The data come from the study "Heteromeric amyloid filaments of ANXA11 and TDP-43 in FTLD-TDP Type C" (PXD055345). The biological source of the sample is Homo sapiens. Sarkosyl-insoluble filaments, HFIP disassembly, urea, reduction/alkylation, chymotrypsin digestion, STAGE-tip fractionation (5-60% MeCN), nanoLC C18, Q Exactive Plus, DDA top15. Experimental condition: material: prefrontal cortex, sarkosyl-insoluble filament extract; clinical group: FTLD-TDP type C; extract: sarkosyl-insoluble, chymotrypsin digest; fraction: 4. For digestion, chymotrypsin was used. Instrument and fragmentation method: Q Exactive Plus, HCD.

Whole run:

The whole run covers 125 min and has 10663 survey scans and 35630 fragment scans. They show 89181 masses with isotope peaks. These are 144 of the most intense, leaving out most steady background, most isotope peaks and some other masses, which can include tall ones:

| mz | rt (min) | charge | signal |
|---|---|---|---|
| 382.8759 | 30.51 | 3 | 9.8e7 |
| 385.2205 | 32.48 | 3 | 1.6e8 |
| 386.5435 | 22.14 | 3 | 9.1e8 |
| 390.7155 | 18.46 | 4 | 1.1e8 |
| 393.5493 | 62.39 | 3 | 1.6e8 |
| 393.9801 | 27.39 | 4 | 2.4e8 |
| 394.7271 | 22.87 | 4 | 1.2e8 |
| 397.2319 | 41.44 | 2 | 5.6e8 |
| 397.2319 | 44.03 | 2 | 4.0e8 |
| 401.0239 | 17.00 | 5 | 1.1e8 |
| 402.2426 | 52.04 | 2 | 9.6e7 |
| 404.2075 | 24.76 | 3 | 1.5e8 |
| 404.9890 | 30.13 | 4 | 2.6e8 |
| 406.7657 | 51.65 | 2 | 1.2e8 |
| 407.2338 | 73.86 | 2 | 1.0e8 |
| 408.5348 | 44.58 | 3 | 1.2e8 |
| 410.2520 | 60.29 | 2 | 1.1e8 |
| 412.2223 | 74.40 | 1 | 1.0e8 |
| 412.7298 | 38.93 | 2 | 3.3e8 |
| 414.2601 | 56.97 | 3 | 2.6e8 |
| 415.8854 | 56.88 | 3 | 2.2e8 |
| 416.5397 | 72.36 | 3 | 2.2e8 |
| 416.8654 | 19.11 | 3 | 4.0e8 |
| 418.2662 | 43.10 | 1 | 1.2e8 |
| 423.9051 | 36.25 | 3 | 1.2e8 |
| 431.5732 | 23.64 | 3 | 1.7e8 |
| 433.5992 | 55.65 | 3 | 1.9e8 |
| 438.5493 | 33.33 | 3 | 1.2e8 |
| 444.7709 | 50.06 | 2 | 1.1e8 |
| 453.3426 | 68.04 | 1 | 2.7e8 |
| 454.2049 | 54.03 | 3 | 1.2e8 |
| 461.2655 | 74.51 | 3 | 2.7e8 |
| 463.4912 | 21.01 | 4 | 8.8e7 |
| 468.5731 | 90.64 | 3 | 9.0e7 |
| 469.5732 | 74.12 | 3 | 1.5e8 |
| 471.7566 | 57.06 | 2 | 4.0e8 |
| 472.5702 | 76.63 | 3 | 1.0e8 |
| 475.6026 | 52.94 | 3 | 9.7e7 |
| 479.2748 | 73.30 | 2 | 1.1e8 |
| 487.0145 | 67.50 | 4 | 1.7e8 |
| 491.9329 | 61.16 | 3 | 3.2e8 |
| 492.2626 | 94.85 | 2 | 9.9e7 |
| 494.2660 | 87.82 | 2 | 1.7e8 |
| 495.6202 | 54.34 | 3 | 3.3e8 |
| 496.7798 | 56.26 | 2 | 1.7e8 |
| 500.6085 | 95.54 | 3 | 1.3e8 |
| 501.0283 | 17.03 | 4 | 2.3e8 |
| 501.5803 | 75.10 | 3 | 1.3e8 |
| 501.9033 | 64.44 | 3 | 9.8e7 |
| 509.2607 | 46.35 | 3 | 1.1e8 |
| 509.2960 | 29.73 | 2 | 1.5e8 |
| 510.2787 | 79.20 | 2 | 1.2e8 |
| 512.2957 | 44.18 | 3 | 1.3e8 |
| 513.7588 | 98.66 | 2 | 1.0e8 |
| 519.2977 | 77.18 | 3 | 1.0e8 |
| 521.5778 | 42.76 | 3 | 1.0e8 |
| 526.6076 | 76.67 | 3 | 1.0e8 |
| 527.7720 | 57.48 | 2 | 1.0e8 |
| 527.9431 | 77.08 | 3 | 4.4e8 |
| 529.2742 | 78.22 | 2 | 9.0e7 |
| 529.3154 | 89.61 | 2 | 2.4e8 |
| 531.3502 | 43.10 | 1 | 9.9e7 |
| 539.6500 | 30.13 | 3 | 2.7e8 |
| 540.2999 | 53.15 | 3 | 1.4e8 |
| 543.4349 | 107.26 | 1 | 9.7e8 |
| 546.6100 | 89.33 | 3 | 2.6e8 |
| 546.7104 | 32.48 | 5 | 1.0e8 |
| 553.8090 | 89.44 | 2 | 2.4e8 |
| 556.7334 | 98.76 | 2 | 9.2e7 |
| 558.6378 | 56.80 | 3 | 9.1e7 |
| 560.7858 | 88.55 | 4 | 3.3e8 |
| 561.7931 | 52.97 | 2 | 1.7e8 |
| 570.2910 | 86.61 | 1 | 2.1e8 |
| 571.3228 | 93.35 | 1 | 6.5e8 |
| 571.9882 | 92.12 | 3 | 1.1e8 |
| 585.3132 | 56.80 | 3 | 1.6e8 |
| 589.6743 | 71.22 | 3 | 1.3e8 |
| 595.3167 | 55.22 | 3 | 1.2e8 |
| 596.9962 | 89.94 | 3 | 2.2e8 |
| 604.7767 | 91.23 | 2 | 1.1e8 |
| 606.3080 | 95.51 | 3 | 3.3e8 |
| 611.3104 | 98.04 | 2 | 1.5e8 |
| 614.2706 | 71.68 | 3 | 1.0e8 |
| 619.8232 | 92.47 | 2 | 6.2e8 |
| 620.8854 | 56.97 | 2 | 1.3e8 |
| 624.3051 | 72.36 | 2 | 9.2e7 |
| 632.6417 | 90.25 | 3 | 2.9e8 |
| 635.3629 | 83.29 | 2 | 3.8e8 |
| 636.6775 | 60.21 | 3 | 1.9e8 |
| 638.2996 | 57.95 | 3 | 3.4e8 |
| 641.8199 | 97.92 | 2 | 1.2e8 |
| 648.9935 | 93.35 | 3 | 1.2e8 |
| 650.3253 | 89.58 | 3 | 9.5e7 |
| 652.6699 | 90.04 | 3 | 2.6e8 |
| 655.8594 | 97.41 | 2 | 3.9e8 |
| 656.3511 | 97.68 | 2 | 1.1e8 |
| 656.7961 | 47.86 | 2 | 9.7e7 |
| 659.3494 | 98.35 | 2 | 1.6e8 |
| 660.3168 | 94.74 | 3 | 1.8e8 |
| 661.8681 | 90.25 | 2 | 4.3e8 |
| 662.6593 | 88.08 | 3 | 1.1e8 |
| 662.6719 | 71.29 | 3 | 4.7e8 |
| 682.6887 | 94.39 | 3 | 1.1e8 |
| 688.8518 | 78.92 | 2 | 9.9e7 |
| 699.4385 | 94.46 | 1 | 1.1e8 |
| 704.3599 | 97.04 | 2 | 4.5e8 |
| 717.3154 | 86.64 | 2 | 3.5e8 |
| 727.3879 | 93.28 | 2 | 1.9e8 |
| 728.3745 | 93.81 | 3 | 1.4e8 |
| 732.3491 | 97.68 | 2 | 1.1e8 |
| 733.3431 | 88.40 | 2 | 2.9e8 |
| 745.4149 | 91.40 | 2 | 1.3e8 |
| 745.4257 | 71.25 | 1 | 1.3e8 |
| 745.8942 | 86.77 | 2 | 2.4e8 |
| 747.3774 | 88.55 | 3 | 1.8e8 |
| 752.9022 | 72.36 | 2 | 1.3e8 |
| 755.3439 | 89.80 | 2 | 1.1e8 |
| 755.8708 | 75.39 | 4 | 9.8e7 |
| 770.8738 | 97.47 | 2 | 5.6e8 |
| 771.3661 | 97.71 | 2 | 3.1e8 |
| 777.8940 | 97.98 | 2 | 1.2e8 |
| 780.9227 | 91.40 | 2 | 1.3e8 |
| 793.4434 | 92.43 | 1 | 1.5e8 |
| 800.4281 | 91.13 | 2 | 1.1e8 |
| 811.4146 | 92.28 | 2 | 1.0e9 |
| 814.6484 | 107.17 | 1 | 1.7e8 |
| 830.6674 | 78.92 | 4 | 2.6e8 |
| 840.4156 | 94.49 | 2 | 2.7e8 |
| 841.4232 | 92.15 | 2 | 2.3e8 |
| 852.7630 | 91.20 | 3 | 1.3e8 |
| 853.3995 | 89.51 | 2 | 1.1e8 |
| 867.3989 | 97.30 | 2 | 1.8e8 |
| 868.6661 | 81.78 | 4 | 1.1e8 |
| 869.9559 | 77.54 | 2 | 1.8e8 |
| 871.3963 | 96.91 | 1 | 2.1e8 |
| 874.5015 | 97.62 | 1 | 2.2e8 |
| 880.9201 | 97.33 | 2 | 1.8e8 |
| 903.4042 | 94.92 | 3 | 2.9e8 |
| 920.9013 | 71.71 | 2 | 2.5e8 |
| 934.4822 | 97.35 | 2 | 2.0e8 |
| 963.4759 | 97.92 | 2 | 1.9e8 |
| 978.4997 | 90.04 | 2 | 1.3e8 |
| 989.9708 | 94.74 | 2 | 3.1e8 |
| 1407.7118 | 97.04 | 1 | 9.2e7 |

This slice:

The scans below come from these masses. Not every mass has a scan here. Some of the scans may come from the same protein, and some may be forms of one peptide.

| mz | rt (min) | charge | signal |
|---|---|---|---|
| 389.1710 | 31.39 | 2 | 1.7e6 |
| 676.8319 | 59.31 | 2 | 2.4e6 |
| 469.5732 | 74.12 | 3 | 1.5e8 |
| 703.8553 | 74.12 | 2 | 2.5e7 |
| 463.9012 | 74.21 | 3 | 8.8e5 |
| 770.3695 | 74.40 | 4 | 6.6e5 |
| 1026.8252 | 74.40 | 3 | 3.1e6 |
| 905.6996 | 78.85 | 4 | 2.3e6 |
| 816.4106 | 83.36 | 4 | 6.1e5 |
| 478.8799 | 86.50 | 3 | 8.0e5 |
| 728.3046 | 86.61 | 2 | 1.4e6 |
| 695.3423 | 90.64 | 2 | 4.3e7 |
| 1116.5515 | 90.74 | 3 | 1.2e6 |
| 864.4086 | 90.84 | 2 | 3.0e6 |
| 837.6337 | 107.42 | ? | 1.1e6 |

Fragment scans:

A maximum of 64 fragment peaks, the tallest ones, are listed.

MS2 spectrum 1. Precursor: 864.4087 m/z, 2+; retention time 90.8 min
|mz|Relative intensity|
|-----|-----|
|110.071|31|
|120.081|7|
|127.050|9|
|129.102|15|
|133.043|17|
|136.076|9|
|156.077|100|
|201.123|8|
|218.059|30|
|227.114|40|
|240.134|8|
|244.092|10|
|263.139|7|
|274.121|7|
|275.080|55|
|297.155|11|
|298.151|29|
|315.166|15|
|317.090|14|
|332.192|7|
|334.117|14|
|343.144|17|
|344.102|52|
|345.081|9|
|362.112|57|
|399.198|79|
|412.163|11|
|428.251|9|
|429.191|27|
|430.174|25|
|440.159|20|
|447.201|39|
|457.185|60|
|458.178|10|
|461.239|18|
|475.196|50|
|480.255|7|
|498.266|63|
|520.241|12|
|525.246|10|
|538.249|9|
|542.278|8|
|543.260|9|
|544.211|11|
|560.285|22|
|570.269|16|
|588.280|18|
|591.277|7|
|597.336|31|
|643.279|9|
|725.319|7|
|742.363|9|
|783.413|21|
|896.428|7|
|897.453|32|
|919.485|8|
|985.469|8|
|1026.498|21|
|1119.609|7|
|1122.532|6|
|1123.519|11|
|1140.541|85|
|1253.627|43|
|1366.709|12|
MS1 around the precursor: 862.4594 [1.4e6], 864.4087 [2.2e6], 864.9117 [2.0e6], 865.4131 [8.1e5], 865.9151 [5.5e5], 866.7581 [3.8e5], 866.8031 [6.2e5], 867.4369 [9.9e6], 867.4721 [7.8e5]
Sequence: C(cam)GGSLINENWVVTAAH 0.99
From: Chymotrypsinogen A (P00766, Bos taurus), a common contaminant
Identified fragments:
156.08,y1
1140.54,y10
399.20,y4
498.27,y5
457.19,b5-H2O
362.11,b4
275.08,b3
344.10,b4-H2O
475.20,b5
1253.63,y11
227.11,y2
447.20,a5
897.45,y8
597.34,y6
110.07,imm(H)
218.06,b2
298.15,y3
430.17,internal ENW
560.29,a6
1026.50,y9
783.41,y7
588.28,b6
133.04,a1
570.27,b6-H2O
315.17,internal GGSL
334.12,a4
1366.71,y12
412.16,internal ENW-H2O
1123.52,y10-NH3
544.21,internal NENW
244.09,internal NE
428.25,internal SLIN
201.12,internal SL
480.26,y5-H2O
1122.53,y10-H2O

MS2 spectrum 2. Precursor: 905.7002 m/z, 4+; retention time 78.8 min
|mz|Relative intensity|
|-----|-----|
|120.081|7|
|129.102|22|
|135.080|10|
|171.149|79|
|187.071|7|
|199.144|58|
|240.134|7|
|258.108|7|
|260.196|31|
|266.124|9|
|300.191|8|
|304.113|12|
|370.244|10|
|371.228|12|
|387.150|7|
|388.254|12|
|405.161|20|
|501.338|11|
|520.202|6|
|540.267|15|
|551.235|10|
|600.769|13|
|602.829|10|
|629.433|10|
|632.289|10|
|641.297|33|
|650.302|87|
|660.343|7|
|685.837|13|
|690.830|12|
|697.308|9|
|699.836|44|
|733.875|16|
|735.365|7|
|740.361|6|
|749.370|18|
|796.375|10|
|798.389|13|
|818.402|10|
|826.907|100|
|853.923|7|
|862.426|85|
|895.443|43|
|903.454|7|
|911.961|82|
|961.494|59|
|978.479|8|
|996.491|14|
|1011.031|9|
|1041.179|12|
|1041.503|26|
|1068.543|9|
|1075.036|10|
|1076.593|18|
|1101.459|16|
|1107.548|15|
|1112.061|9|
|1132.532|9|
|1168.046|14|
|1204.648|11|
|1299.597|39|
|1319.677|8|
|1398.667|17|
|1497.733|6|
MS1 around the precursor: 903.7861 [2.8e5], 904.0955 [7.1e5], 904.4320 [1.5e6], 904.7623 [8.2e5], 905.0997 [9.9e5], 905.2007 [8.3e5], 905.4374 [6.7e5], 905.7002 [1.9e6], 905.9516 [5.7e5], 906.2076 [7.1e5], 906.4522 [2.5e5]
Sequence: NWVVTAAHC(cam)GVTTSDVVVAGEFDQGSSSEKIQKL 0.99
From: Chymotrypsinogen A (P00766, Bos taurus), a common contaminant
Identified fragments:
826.91,y15++
862.43,y16++
911.96,y17++
171.15,internal VV-CO
961.49,y18++
199.14,internal VV
260.20,y2
405.16,internal TTSD
1076.59,y10
733.88,y13++
388.25,y3
1041.18,y30+++
371.23,y3-NH3
304.11,internal TSD
1204.65,y11
501.34,y4
602.83,y11++
629.43,y5
818.40,y15-NH3++
370.24,y3-H2O
1011.03,y19++
1112.06,y21++
1068.54,y20++
1319.68,y12
300.19,internal VVT
258.11,internal AGE
660.34,y12++
120.08,imm(F)
187.07,internal GE
903.45,y17-NH3++
520.20,internal EFDQ

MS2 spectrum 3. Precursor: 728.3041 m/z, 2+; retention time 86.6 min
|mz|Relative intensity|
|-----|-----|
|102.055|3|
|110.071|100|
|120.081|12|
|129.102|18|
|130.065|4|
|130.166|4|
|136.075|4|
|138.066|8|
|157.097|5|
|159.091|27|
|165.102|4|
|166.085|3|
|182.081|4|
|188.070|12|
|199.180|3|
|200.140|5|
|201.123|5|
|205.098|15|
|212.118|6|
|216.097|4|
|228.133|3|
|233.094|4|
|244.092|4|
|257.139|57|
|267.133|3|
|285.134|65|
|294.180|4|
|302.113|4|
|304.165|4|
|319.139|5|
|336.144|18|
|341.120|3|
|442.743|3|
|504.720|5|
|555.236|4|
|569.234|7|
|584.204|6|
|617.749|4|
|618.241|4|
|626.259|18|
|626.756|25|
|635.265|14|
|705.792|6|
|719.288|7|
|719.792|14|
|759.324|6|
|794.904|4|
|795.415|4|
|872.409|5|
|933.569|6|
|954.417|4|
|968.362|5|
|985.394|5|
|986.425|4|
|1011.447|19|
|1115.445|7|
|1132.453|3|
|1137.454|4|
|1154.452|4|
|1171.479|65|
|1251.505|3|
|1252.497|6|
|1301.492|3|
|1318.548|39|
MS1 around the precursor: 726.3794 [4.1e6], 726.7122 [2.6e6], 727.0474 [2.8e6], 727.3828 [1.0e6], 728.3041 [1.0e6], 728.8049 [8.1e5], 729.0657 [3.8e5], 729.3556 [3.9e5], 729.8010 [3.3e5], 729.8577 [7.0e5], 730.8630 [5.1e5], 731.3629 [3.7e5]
Sequence: HFC(cam)GGSLINENW plus a sodium ion in place of a proton (+21.982 Da), site not determined 0.90
From: Chymotrypsinogen A (P00766, Bos taurus), a common contaminant
Identified fragments:
110.07,imm(H)
285.13,b2
1171.48,y10
257.14,a2
1318.55,y11
159.09,imm(W)
626.76,b11++ M+1
1011.45,y9
626.26,b11++
205.10,y1
719.79,precursor-NH3++
120.08,imm(F)
569.23,b10++
759.32,b7
584.20,y4
872.41,b8
319.14,y2
200.14,internal IN-CO
201.12,internal SL
302.11,y2-NH3
617.75,b11-NH3++
1154.45,y10-NH3
1137.45,b10
954.42,y8
228.13,internal IN
1251.51,b11

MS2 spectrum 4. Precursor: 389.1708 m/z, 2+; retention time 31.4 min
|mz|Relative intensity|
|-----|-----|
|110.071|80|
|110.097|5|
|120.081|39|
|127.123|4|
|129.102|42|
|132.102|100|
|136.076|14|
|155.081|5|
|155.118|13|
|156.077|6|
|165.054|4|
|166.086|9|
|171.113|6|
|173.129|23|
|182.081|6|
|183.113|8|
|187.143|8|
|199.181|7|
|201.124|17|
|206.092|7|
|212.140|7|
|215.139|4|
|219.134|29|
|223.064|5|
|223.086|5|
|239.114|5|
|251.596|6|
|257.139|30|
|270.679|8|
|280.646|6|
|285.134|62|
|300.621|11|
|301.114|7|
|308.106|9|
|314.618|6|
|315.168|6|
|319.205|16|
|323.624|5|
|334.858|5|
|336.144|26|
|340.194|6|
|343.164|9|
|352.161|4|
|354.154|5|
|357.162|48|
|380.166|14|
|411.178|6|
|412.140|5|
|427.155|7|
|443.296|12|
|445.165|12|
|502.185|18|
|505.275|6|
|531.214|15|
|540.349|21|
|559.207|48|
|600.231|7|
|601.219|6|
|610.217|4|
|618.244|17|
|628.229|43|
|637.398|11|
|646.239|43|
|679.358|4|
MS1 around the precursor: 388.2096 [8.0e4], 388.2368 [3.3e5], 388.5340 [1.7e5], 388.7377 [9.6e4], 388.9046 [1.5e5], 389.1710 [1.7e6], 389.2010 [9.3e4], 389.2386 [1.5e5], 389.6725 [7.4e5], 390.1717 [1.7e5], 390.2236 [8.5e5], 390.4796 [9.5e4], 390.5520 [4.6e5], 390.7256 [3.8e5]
Sequence: HFC(cam)GGSL 0.99
From: Chymotrypsinogen A (P00766, Bos taurus) (or a close relative), a common contaminant
Identified fragments:
132.10,y1
110.07,imm(H)
285.13,b2
559.21,b5
628.23,b6-H2O
646.24,b6
120.08,imm(F)
257.14,a2
219.13,y2
502.19,b4
618.24,a6
201.12,y2-H2O
531.21,a5
380.17,precursor-H2O++
445.17,b3
308.11,internal FC(cam)
427.16,b3-H2O
251.60,b4++
315.17,y4-H2O
314.62,b6-H2O++
323.62,b6++

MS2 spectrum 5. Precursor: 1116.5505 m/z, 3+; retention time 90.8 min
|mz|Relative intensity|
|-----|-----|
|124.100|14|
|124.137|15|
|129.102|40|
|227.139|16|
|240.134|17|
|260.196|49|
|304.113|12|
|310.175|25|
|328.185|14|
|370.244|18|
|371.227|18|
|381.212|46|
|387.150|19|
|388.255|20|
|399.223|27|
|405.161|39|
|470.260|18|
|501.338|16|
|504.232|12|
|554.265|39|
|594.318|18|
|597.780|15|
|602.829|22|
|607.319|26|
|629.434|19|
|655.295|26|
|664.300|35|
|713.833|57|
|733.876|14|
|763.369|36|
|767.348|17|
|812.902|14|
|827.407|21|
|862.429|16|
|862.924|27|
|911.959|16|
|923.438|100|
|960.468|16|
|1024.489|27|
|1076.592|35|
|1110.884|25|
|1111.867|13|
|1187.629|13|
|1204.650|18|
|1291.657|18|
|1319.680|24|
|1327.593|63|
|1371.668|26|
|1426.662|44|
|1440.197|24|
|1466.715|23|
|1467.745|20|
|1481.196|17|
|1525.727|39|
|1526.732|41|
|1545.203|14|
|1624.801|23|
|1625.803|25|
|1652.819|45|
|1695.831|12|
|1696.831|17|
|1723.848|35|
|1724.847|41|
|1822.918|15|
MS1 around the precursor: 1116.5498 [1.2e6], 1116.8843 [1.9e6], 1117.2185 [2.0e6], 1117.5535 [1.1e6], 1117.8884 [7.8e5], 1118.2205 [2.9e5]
Sequence: VVT(fo)AAHC(cam)GVTTSDVVVAGEFDQGSSSEKIQKL 0.45; alternatively (fo)-VVTAAHC(cam)GVTTSDVVVAGEFDQGSSSEKIQKL 0.20
From: Chymotrypsinogen A (P00766, Bos taurus), a common contaminant, if the peptide is right
Identified fragments, assuming the first:
923.44,b9
1327.59,b13
713.83,b14++
260.20,y2
381.21,b4-H2O
1652.82,y15
1426.66,b14
1526.73,b15 M+1
1724.85,y16 M+1
554.27,b11-H2O++
1525.73,b15
405.16,internal TTSD
763.37,b15++
664.30,b13++
1723.85,y16
1076.59,y10
399.22,b4
862.92,y16++ M+1
1024.49,b10
655.30,b13-H2O++
607.32,b6
310.18,b3-H2O
1110.88,precursor-NH3+++
1625.80,b16 M+1
1319.68,y12
1624.80,b16
602.83,y11++
388.26,y3
629.43,y5
470.26,b5
370.24,y3-H2O
371.23,y3-NH3
1204.65,y11
594.32,y11-NH3++
767.35,b7
1696.83,b17 M+1
501.34,y4
862.43,y16++
911.96,y17++
597.78,b12-H2O++
1822.92,y17
328.19,b3
733.88,y13++
812.90,b16++
1187.63,y11-NH3
1695.83,b17
304.11,internal TSD

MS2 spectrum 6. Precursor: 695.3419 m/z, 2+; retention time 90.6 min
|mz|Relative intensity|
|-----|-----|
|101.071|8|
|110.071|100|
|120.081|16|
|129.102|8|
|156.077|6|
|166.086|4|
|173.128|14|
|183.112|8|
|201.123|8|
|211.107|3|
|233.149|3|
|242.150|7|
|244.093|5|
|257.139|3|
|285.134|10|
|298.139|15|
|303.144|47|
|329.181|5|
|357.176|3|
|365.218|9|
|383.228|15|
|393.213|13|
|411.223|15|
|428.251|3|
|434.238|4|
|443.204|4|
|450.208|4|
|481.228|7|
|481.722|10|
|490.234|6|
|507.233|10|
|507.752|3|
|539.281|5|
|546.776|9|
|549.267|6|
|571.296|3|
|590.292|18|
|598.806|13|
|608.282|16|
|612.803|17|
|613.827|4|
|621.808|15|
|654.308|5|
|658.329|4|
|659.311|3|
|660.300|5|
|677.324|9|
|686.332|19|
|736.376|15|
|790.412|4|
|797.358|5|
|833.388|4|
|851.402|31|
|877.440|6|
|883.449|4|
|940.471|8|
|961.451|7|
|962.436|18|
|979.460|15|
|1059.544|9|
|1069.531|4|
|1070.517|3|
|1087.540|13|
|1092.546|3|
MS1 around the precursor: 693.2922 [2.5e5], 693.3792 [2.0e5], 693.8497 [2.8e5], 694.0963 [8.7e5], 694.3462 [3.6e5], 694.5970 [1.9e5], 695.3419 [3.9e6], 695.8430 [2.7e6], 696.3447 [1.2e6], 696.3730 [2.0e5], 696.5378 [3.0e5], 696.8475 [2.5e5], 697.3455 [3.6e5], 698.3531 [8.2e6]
Sequence: (pyro)-QVSLQDKTGFHF 0.99
From: Chymotrypsinogen A (P00766, Bos taurus) (or a close relative), a common contaminant
Identified fragments:
110.07,imm(H)
303.14,y2
851.40,y7
686.33,precursor-H2O++
590.29,y10++
962.44,y8-NH3
612.80,b11++
608.28,y5
120.08,imm(F)
979.46,y8
736.38,y6
411.22,b4
383.23,a4
298.14,b3
173.13,internal SL-CO
1087.54,b10
393.21,b4-H2O
507.23,y4
285.13,y2-H2O
481.72,y8-NH3++
1059.54,a10
546.78,y9++
183.11,a2
201.12,internal SL
101.07,imm(Q)
940.47,b9
242.15,internal LQ
961.45,y8-H2O
481.23,y8-H2O++
490.23,y8++
244.09,internal QD
539.28,b5
329.18,internal SLQ
654.31,b6
1069.53,b10-H2O
883.45,b8
166.09,y1
434.24,internal KTGF
443.20,internal TGFH
833.39,y7-H2O
450.21,y3
428.25,internal VSLQ
357.18,internal LQD
1070.52,b10-NH3
211.11,b2
1092.55,y9

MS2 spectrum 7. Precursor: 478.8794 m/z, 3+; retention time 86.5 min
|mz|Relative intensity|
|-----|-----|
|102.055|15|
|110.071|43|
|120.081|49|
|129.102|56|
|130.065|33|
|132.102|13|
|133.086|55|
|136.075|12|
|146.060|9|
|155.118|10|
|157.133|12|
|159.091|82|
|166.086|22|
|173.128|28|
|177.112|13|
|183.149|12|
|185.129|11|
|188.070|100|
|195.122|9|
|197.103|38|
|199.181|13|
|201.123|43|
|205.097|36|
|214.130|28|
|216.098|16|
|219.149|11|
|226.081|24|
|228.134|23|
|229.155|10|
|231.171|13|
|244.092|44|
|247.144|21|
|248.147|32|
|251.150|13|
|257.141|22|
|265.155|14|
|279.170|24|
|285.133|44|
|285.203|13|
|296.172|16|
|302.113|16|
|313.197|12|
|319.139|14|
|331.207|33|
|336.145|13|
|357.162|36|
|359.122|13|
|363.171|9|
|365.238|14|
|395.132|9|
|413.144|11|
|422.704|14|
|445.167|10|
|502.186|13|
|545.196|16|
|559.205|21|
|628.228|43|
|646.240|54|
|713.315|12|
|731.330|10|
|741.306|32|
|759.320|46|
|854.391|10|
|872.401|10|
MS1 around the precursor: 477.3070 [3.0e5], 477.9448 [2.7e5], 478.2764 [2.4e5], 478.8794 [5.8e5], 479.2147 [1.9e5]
Sequence: HFC(cam)GGSLINENW via the M+1 peak 0.98
From: Chymotrypsinogen A (P00766, Bos taurus), a common contaminant
Identified fragments:
159.09,imm(W)
646.24,b6
120.08,imm(F)
759.32,b7
285.13,b2
628.23,b6-H2O
110.07,imm(H)
205.10,y1
741.31,b7-H2O
257.14,a2
559.21,b5
302.11,y2-NH3
545.20,y4-NH3
102.06,imm(E)
319.14,y2
502.19,b4
872.40,b8
731.33,a7
445.17,b3
854.39,b8-H2O

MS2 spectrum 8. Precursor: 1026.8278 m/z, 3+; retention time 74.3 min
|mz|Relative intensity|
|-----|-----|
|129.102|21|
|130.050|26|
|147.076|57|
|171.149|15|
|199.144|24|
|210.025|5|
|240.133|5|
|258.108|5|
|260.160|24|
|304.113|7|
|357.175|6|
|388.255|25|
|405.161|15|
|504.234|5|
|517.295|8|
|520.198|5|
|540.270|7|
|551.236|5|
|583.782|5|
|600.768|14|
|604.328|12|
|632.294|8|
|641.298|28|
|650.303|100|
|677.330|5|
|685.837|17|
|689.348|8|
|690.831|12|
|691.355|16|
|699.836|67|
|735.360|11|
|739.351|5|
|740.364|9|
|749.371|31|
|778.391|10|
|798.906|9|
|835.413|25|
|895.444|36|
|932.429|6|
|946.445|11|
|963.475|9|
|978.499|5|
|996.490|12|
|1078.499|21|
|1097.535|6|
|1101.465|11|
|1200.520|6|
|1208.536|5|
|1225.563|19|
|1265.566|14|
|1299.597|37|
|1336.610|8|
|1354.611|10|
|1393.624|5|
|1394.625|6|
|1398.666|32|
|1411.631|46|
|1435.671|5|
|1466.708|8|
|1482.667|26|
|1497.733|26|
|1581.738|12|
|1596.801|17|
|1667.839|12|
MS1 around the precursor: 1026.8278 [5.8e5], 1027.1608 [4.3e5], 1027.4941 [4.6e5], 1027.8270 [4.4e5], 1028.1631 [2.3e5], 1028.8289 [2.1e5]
Sequence: VVTAAHC(cam)GVTTSDVVVAGEFDQGSSSEKIQ 0.99
From: Chymotrypsinogen A (P00766, Bos taurus), a common contaminant
Identified fragments:
650.30,b13++
699.84,b14++
147.08,y1
1411.63,y13
1299.60,b13
895.44,b9
1398.67,b14
749.37,b15++
641.30,b13-H2O++
1482.67,y14
1497.73,b15
130.05,y1-NH3
835.41,y8
388.26,y3
260.16,y2
199.14,b2
1078.50,y10
1225.56,y11
1596.80,b16
691.36,y6
171.15,a2
405.16,internal TTSD
604.33,y5
690.83,b14-H2O++
1667.84,b17
1581.74,y15
996.49,b10
946.45,y9-NH3
1354.61,y12
778.39,y7
963.48,y9
798.91,b16++
740.36,b15-H2O++
1336.61,y12-H2O
1466.71,b29++
517.30,y4
540.27,b11-H2O++
304.11,internal TSD
1097.54,b11
1394.63,y13-H2O M+1
357.18,internal VAGE
583.78,b12-H2O++
739.35,b7
1208.54,y11-NH3
258.11,internal AGE
1393.62,y13-H2O

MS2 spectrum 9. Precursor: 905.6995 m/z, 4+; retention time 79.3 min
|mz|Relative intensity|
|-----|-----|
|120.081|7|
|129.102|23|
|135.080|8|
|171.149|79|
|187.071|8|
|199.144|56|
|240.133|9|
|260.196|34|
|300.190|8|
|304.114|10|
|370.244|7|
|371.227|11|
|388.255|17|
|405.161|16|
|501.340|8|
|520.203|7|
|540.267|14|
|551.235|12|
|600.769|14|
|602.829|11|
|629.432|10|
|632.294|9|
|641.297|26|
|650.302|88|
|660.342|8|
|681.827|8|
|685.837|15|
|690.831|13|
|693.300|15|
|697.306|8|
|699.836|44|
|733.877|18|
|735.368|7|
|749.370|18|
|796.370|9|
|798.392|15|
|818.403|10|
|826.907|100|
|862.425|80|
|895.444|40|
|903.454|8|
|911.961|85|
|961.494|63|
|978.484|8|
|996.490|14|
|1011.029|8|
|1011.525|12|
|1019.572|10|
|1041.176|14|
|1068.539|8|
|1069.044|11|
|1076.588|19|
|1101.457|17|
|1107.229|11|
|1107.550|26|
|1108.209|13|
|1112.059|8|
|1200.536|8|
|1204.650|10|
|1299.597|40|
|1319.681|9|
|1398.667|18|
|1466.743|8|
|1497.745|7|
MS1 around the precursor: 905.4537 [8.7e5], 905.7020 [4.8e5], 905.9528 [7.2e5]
Same precursor as scan 2. Shared peaks include that scan's y15++, y16++, y17++, y18++, y19++, y20++, y21++ and y30+++.
Sequence: NWVVTAAHC(cam)GVTTSDVVVAGEFDQGSSSEKIQKL 0.99
From: Chymotrypsinogen A (P00766, Bos taurus), a common contaminant
Identified fragments:
826.91,y15++
911.96,y17++
862.43,y16++
171.15,internal VV-CO
961.49,y18++
199.14,internal VV
260.20,y2
1076.59,y10
733.88,y13++
388.26,y3
405.16,internal TTSD
798.39,y14++
1041.18,y30+++
1011.53,y19++ M+1
1069.04,y20++ M+1
1107.23,y32+++
371.23,y3-NH3
602.83,y11++
304.11,internal TSD
1204.65,y11
1019.57,y9
629.43,y5
1319.68,y12
1011.03,y19++
660.34,y12++
187.07,internal GE
1112.06,y21++
903.45,y17-NH3++
300.19,internal VVT
1068.54,y20++
501.34,y4
1466.74,y13
520.20,internal EFDQ
370.24,y3-H2O
120.08,imm(F)

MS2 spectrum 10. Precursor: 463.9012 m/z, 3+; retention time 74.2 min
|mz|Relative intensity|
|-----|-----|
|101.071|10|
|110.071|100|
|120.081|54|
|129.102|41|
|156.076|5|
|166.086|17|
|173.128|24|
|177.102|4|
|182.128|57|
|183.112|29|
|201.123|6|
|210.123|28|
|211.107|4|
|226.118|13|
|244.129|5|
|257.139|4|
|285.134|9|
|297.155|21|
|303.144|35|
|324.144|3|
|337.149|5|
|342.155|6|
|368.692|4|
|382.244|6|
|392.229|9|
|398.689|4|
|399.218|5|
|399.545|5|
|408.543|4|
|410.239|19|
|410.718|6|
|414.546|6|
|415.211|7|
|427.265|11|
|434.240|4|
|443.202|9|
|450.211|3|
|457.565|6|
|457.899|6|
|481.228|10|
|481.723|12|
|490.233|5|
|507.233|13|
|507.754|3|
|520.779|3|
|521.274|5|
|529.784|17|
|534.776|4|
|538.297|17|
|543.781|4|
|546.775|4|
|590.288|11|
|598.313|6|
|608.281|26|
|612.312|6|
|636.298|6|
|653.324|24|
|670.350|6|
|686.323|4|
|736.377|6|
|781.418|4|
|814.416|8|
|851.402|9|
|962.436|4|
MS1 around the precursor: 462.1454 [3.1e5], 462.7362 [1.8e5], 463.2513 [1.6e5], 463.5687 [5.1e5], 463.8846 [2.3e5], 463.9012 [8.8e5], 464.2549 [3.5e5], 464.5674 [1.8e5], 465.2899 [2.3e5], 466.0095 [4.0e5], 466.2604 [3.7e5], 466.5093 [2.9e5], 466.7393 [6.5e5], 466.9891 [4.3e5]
The same neutral mass as scan 6, at another charge, but 16 min earlier. Recurring here: scan 6's y3, y4, y5, y6, y7, y8++, y9++ and y10++.
Sequence: (pyro)-QVSLQDKTGFHF 0.90
From: Chymotrypsinogen A (P00766, Bos taurus) (or a close relative), a common contaminant
Identified fragments:
110.07,imm(H)
120.08,imm(F)
303.14,y2
183.11,a2
608.28,y5
173.13,internal SL-CO
166.09,y1
507.23,y4
481.72,y8-NH3++
590.29,y10++
481.23,y8-H2O++
101.07,imm(Q)
443.20,internal TGFH
851.40,y7
285.13,y2-H2O
342.16,internal GFH
201.12,internal SL
636.30,b6-H2O
736.38,y6
244.13,internal DK
490.23,y8++
521.27,b5-H2O
211.11,b2
546.78,y9++
368.69,y6++
434.24,internal KTGF
962.44,y8-NH3
450.21,y3

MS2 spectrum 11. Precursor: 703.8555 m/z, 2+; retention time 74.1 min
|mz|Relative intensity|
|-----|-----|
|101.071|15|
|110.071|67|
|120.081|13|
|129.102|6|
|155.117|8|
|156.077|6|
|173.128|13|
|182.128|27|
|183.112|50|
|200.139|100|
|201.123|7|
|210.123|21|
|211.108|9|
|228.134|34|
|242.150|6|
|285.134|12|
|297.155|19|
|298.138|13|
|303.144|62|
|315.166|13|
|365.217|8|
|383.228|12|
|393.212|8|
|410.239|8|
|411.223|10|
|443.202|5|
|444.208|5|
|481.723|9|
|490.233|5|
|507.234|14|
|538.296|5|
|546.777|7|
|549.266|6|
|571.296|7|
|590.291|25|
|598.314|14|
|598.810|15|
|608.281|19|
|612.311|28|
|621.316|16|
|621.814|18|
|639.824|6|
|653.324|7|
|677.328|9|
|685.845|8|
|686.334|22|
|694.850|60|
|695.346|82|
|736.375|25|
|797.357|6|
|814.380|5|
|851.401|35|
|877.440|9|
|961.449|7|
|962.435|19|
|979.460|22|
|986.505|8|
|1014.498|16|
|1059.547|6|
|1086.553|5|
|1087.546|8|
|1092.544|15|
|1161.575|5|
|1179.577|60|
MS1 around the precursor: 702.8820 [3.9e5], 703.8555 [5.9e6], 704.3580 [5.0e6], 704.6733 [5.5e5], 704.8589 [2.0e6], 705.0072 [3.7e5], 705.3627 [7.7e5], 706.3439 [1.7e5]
Against scan 10, this peptide measures about 17.01 Da heavier. Recurring here: that scan's y2, y4, y5, y6, y7, y8++, y9++ and y10++.
Sequence: QVSLQDKTGFHF 0.99
From: Chymotrypsinogen A (P00766, Bos taurus) (or a close relative), a common contaminant
Identified fragments:
200.14,a2
695.35,precursor-NH3++
110.07,imm(H)
303.14,y2
1179.58,y10
694.85,precursor-H2O++
183.11,internal SL-H2O
851.40,y7
228.13,b2
612.31,b11-H2O++
590.29,y10++
736.38,y6
979.46,y8
210.12,b2-H2O
297.16,b3-H2O
608.28,y5
962.44,y8-NH3
621.81,b11++ M+1
621.32,b11++
1092.54,y9
101.07,a1
507.23,y4
315.17,b3
298.14,b3-NH3
120.08,imm(F)
173.13,internal SL-CO
285.13,y2-H2O
411.22,b4-NH3
211.11,b2-NH3
481.72,y8-NH3++
1087.55,b10-NH3
410.24,b4-H2O
201.12,internal SL
961.45,y8-H2O
653.32,b6-H2O
546.78,y9++
639.82,y11++
242.15,internal LQ
490.23,y8++
444.21,internal SLQD
538.30,b5-H2O
1161.58,y10-H2O
1086.55,b10-H2O
443.20,internal TGFH

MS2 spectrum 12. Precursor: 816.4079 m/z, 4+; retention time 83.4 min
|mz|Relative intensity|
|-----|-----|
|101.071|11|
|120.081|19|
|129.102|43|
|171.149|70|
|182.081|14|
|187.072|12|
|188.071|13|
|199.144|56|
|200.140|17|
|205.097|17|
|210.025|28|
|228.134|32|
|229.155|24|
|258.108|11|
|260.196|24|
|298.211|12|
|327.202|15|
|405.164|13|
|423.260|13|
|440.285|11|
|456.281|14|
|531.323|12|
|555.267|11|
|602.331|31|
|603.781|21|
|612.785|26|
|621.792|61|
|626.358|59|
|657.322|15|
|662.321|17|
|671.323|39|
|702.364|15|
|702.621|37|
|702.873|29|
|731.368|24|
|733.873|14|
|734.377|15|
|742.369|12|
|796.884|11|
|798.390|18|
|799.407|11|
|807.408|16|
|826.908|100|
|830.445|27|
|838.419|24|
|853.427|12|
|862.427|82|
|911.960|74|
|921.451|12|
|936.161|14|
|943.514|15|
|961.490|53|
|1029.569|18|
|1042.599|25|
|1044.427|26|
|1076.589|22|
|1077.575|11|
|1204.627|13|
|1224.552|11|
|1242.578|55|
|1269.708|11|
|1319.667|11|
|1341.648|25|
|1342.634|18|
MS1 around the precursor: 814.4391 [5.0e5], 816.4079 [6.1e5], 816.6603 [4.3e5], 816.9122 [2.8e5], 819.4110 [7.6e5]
Relative to scan 9, the neutral mass is about 357.17 Da lighter. Shared peaks include scan 9's y10, y12, y13++, y14++, y15++, y16++, y17++ and y18++.
Sequence: VVTAAHCGVTTSDVVVAGEFDQGSSSEKIQKL 0.90
From: Chymotrypsinogen A (P00766, Bos taurus), a common contaminant
Identified fragments:
826.91,y15++
862.43,y16++
911.96,y17++
171.15,a2
621.79,b13++
199.14,b2
1242.58,b13
961.49,y18++
671.32,b14++
228.13,internal VAG
612.79,b13-H2O++
1341.65,b14
838.42,b9
260.20,y2
1076.59,y10
120.08,imm(F)
1342.63,y26++
798.39,y14++
662.32,b14-H2O++
734.38,y13++ M+1
327.20,internal VVAG
733.87,y13++
423.26,y7++
187.07,internal GE
298.21,internal VVV
921.45,b28+++
853.43,y16-H2O++
1224.55,b13-H2O
101.07,imm(Q)
258.11,internal AGE
1319.67,y12
555.27,b12-H2O++

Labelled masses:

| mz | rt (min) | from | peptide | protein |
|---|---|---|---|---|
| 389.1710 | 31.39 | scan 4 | HFC(cam)GGSL | Chymotrypsinogen A (P00766) of Bos taurus (or a close relative), a contaminant |
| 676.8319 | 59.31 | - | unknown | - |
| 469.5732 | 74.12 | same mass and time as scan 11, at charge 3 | QVSLQDKTGFHF | Chymotrypsinogen A (P00766) of Bos taurus (or a close relative), a contaminant |
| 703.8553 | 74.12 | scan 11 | QVSLQDKTGFHF | Chymotrypsinogen A (P00766) of Bos taurus (or a close relative), a contaminant |
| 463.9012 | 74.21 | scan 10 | (pyro)-QVSLQDKTGFHF | Chymotrypsinogen A (P00766) of Bos taurus (or a close relative), a contaminant |
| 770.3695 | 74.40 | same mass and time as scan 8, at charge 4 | VVTAAHC(cam)GVTTSDVVVAGEFDQGSSSEKIQ | Chymotrypsinogen A (P00766) of Bos taurus, a contaminant |
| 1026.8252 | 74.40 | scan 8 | VVTAAHC(cam)GVTTSDVVVAGEFDQGSSSEKIQ | Chymotrypsinogen A (P00766) of Bos taurus, a contaminant |
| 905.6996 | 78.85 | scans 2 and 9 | NWVVTAAHC(cam)GVTTSDVVVAGEFDQGSSSEKIQKL | Chymotrypsinogen A (P00766) of Bos taurus, a contaminant |
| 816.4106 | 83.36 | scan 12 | VVTAAHCGVTTSDVVVAGEFDQGSSSEKIQKL | Chymotrypsinogen A (P00766) of Bos taurus, a contaminant |
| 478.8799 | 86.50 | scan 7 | HFC(cam)GGSLINENW via the M+1 peak | Chymotrypsinogen A (P00766) of Bos taurus, a contaminant |
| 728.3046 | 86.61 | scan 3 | HFC(cam)GGSLINENW + a sodium ion in place of a proton (+21.982 Da) (site open) | Chymotrypsinogen A (P00766) of Bos taurus, a contaminant |
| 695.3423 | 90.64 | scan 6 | (pyro)-QVSLQDKTGFHF | Chymotrypsinogen A (P00766) of Bos taurus (or a close relative), a contaminant |
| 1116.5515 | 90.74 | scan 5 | VVT(fo)AAHC(cam)GVTTSDVVVAGEFDQGSSSEKIQKL (only a guess) | Chymotrypsinogen A (P00766) of Bos taurus, a contaminant, if the peptide is right |
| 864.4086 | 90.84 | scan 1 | C(cam)GGSLINENWVVTAAH | Chymotrypsinogen A (P00766) of Bos taurus, a contaminant |
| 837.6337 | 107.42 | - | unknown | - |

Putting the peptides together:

- Scans 1, 2, 3, 4, 6, 7, 8, 9, 10, 11 and 12: 7 peptides of Chymotrypsinogen A (P00766, Bos taurus), a common contaminant. These scans cover residues 30-83 of its 245 residues. 2 of the peptides could also come from a close relative. Scan 5 may belong here too.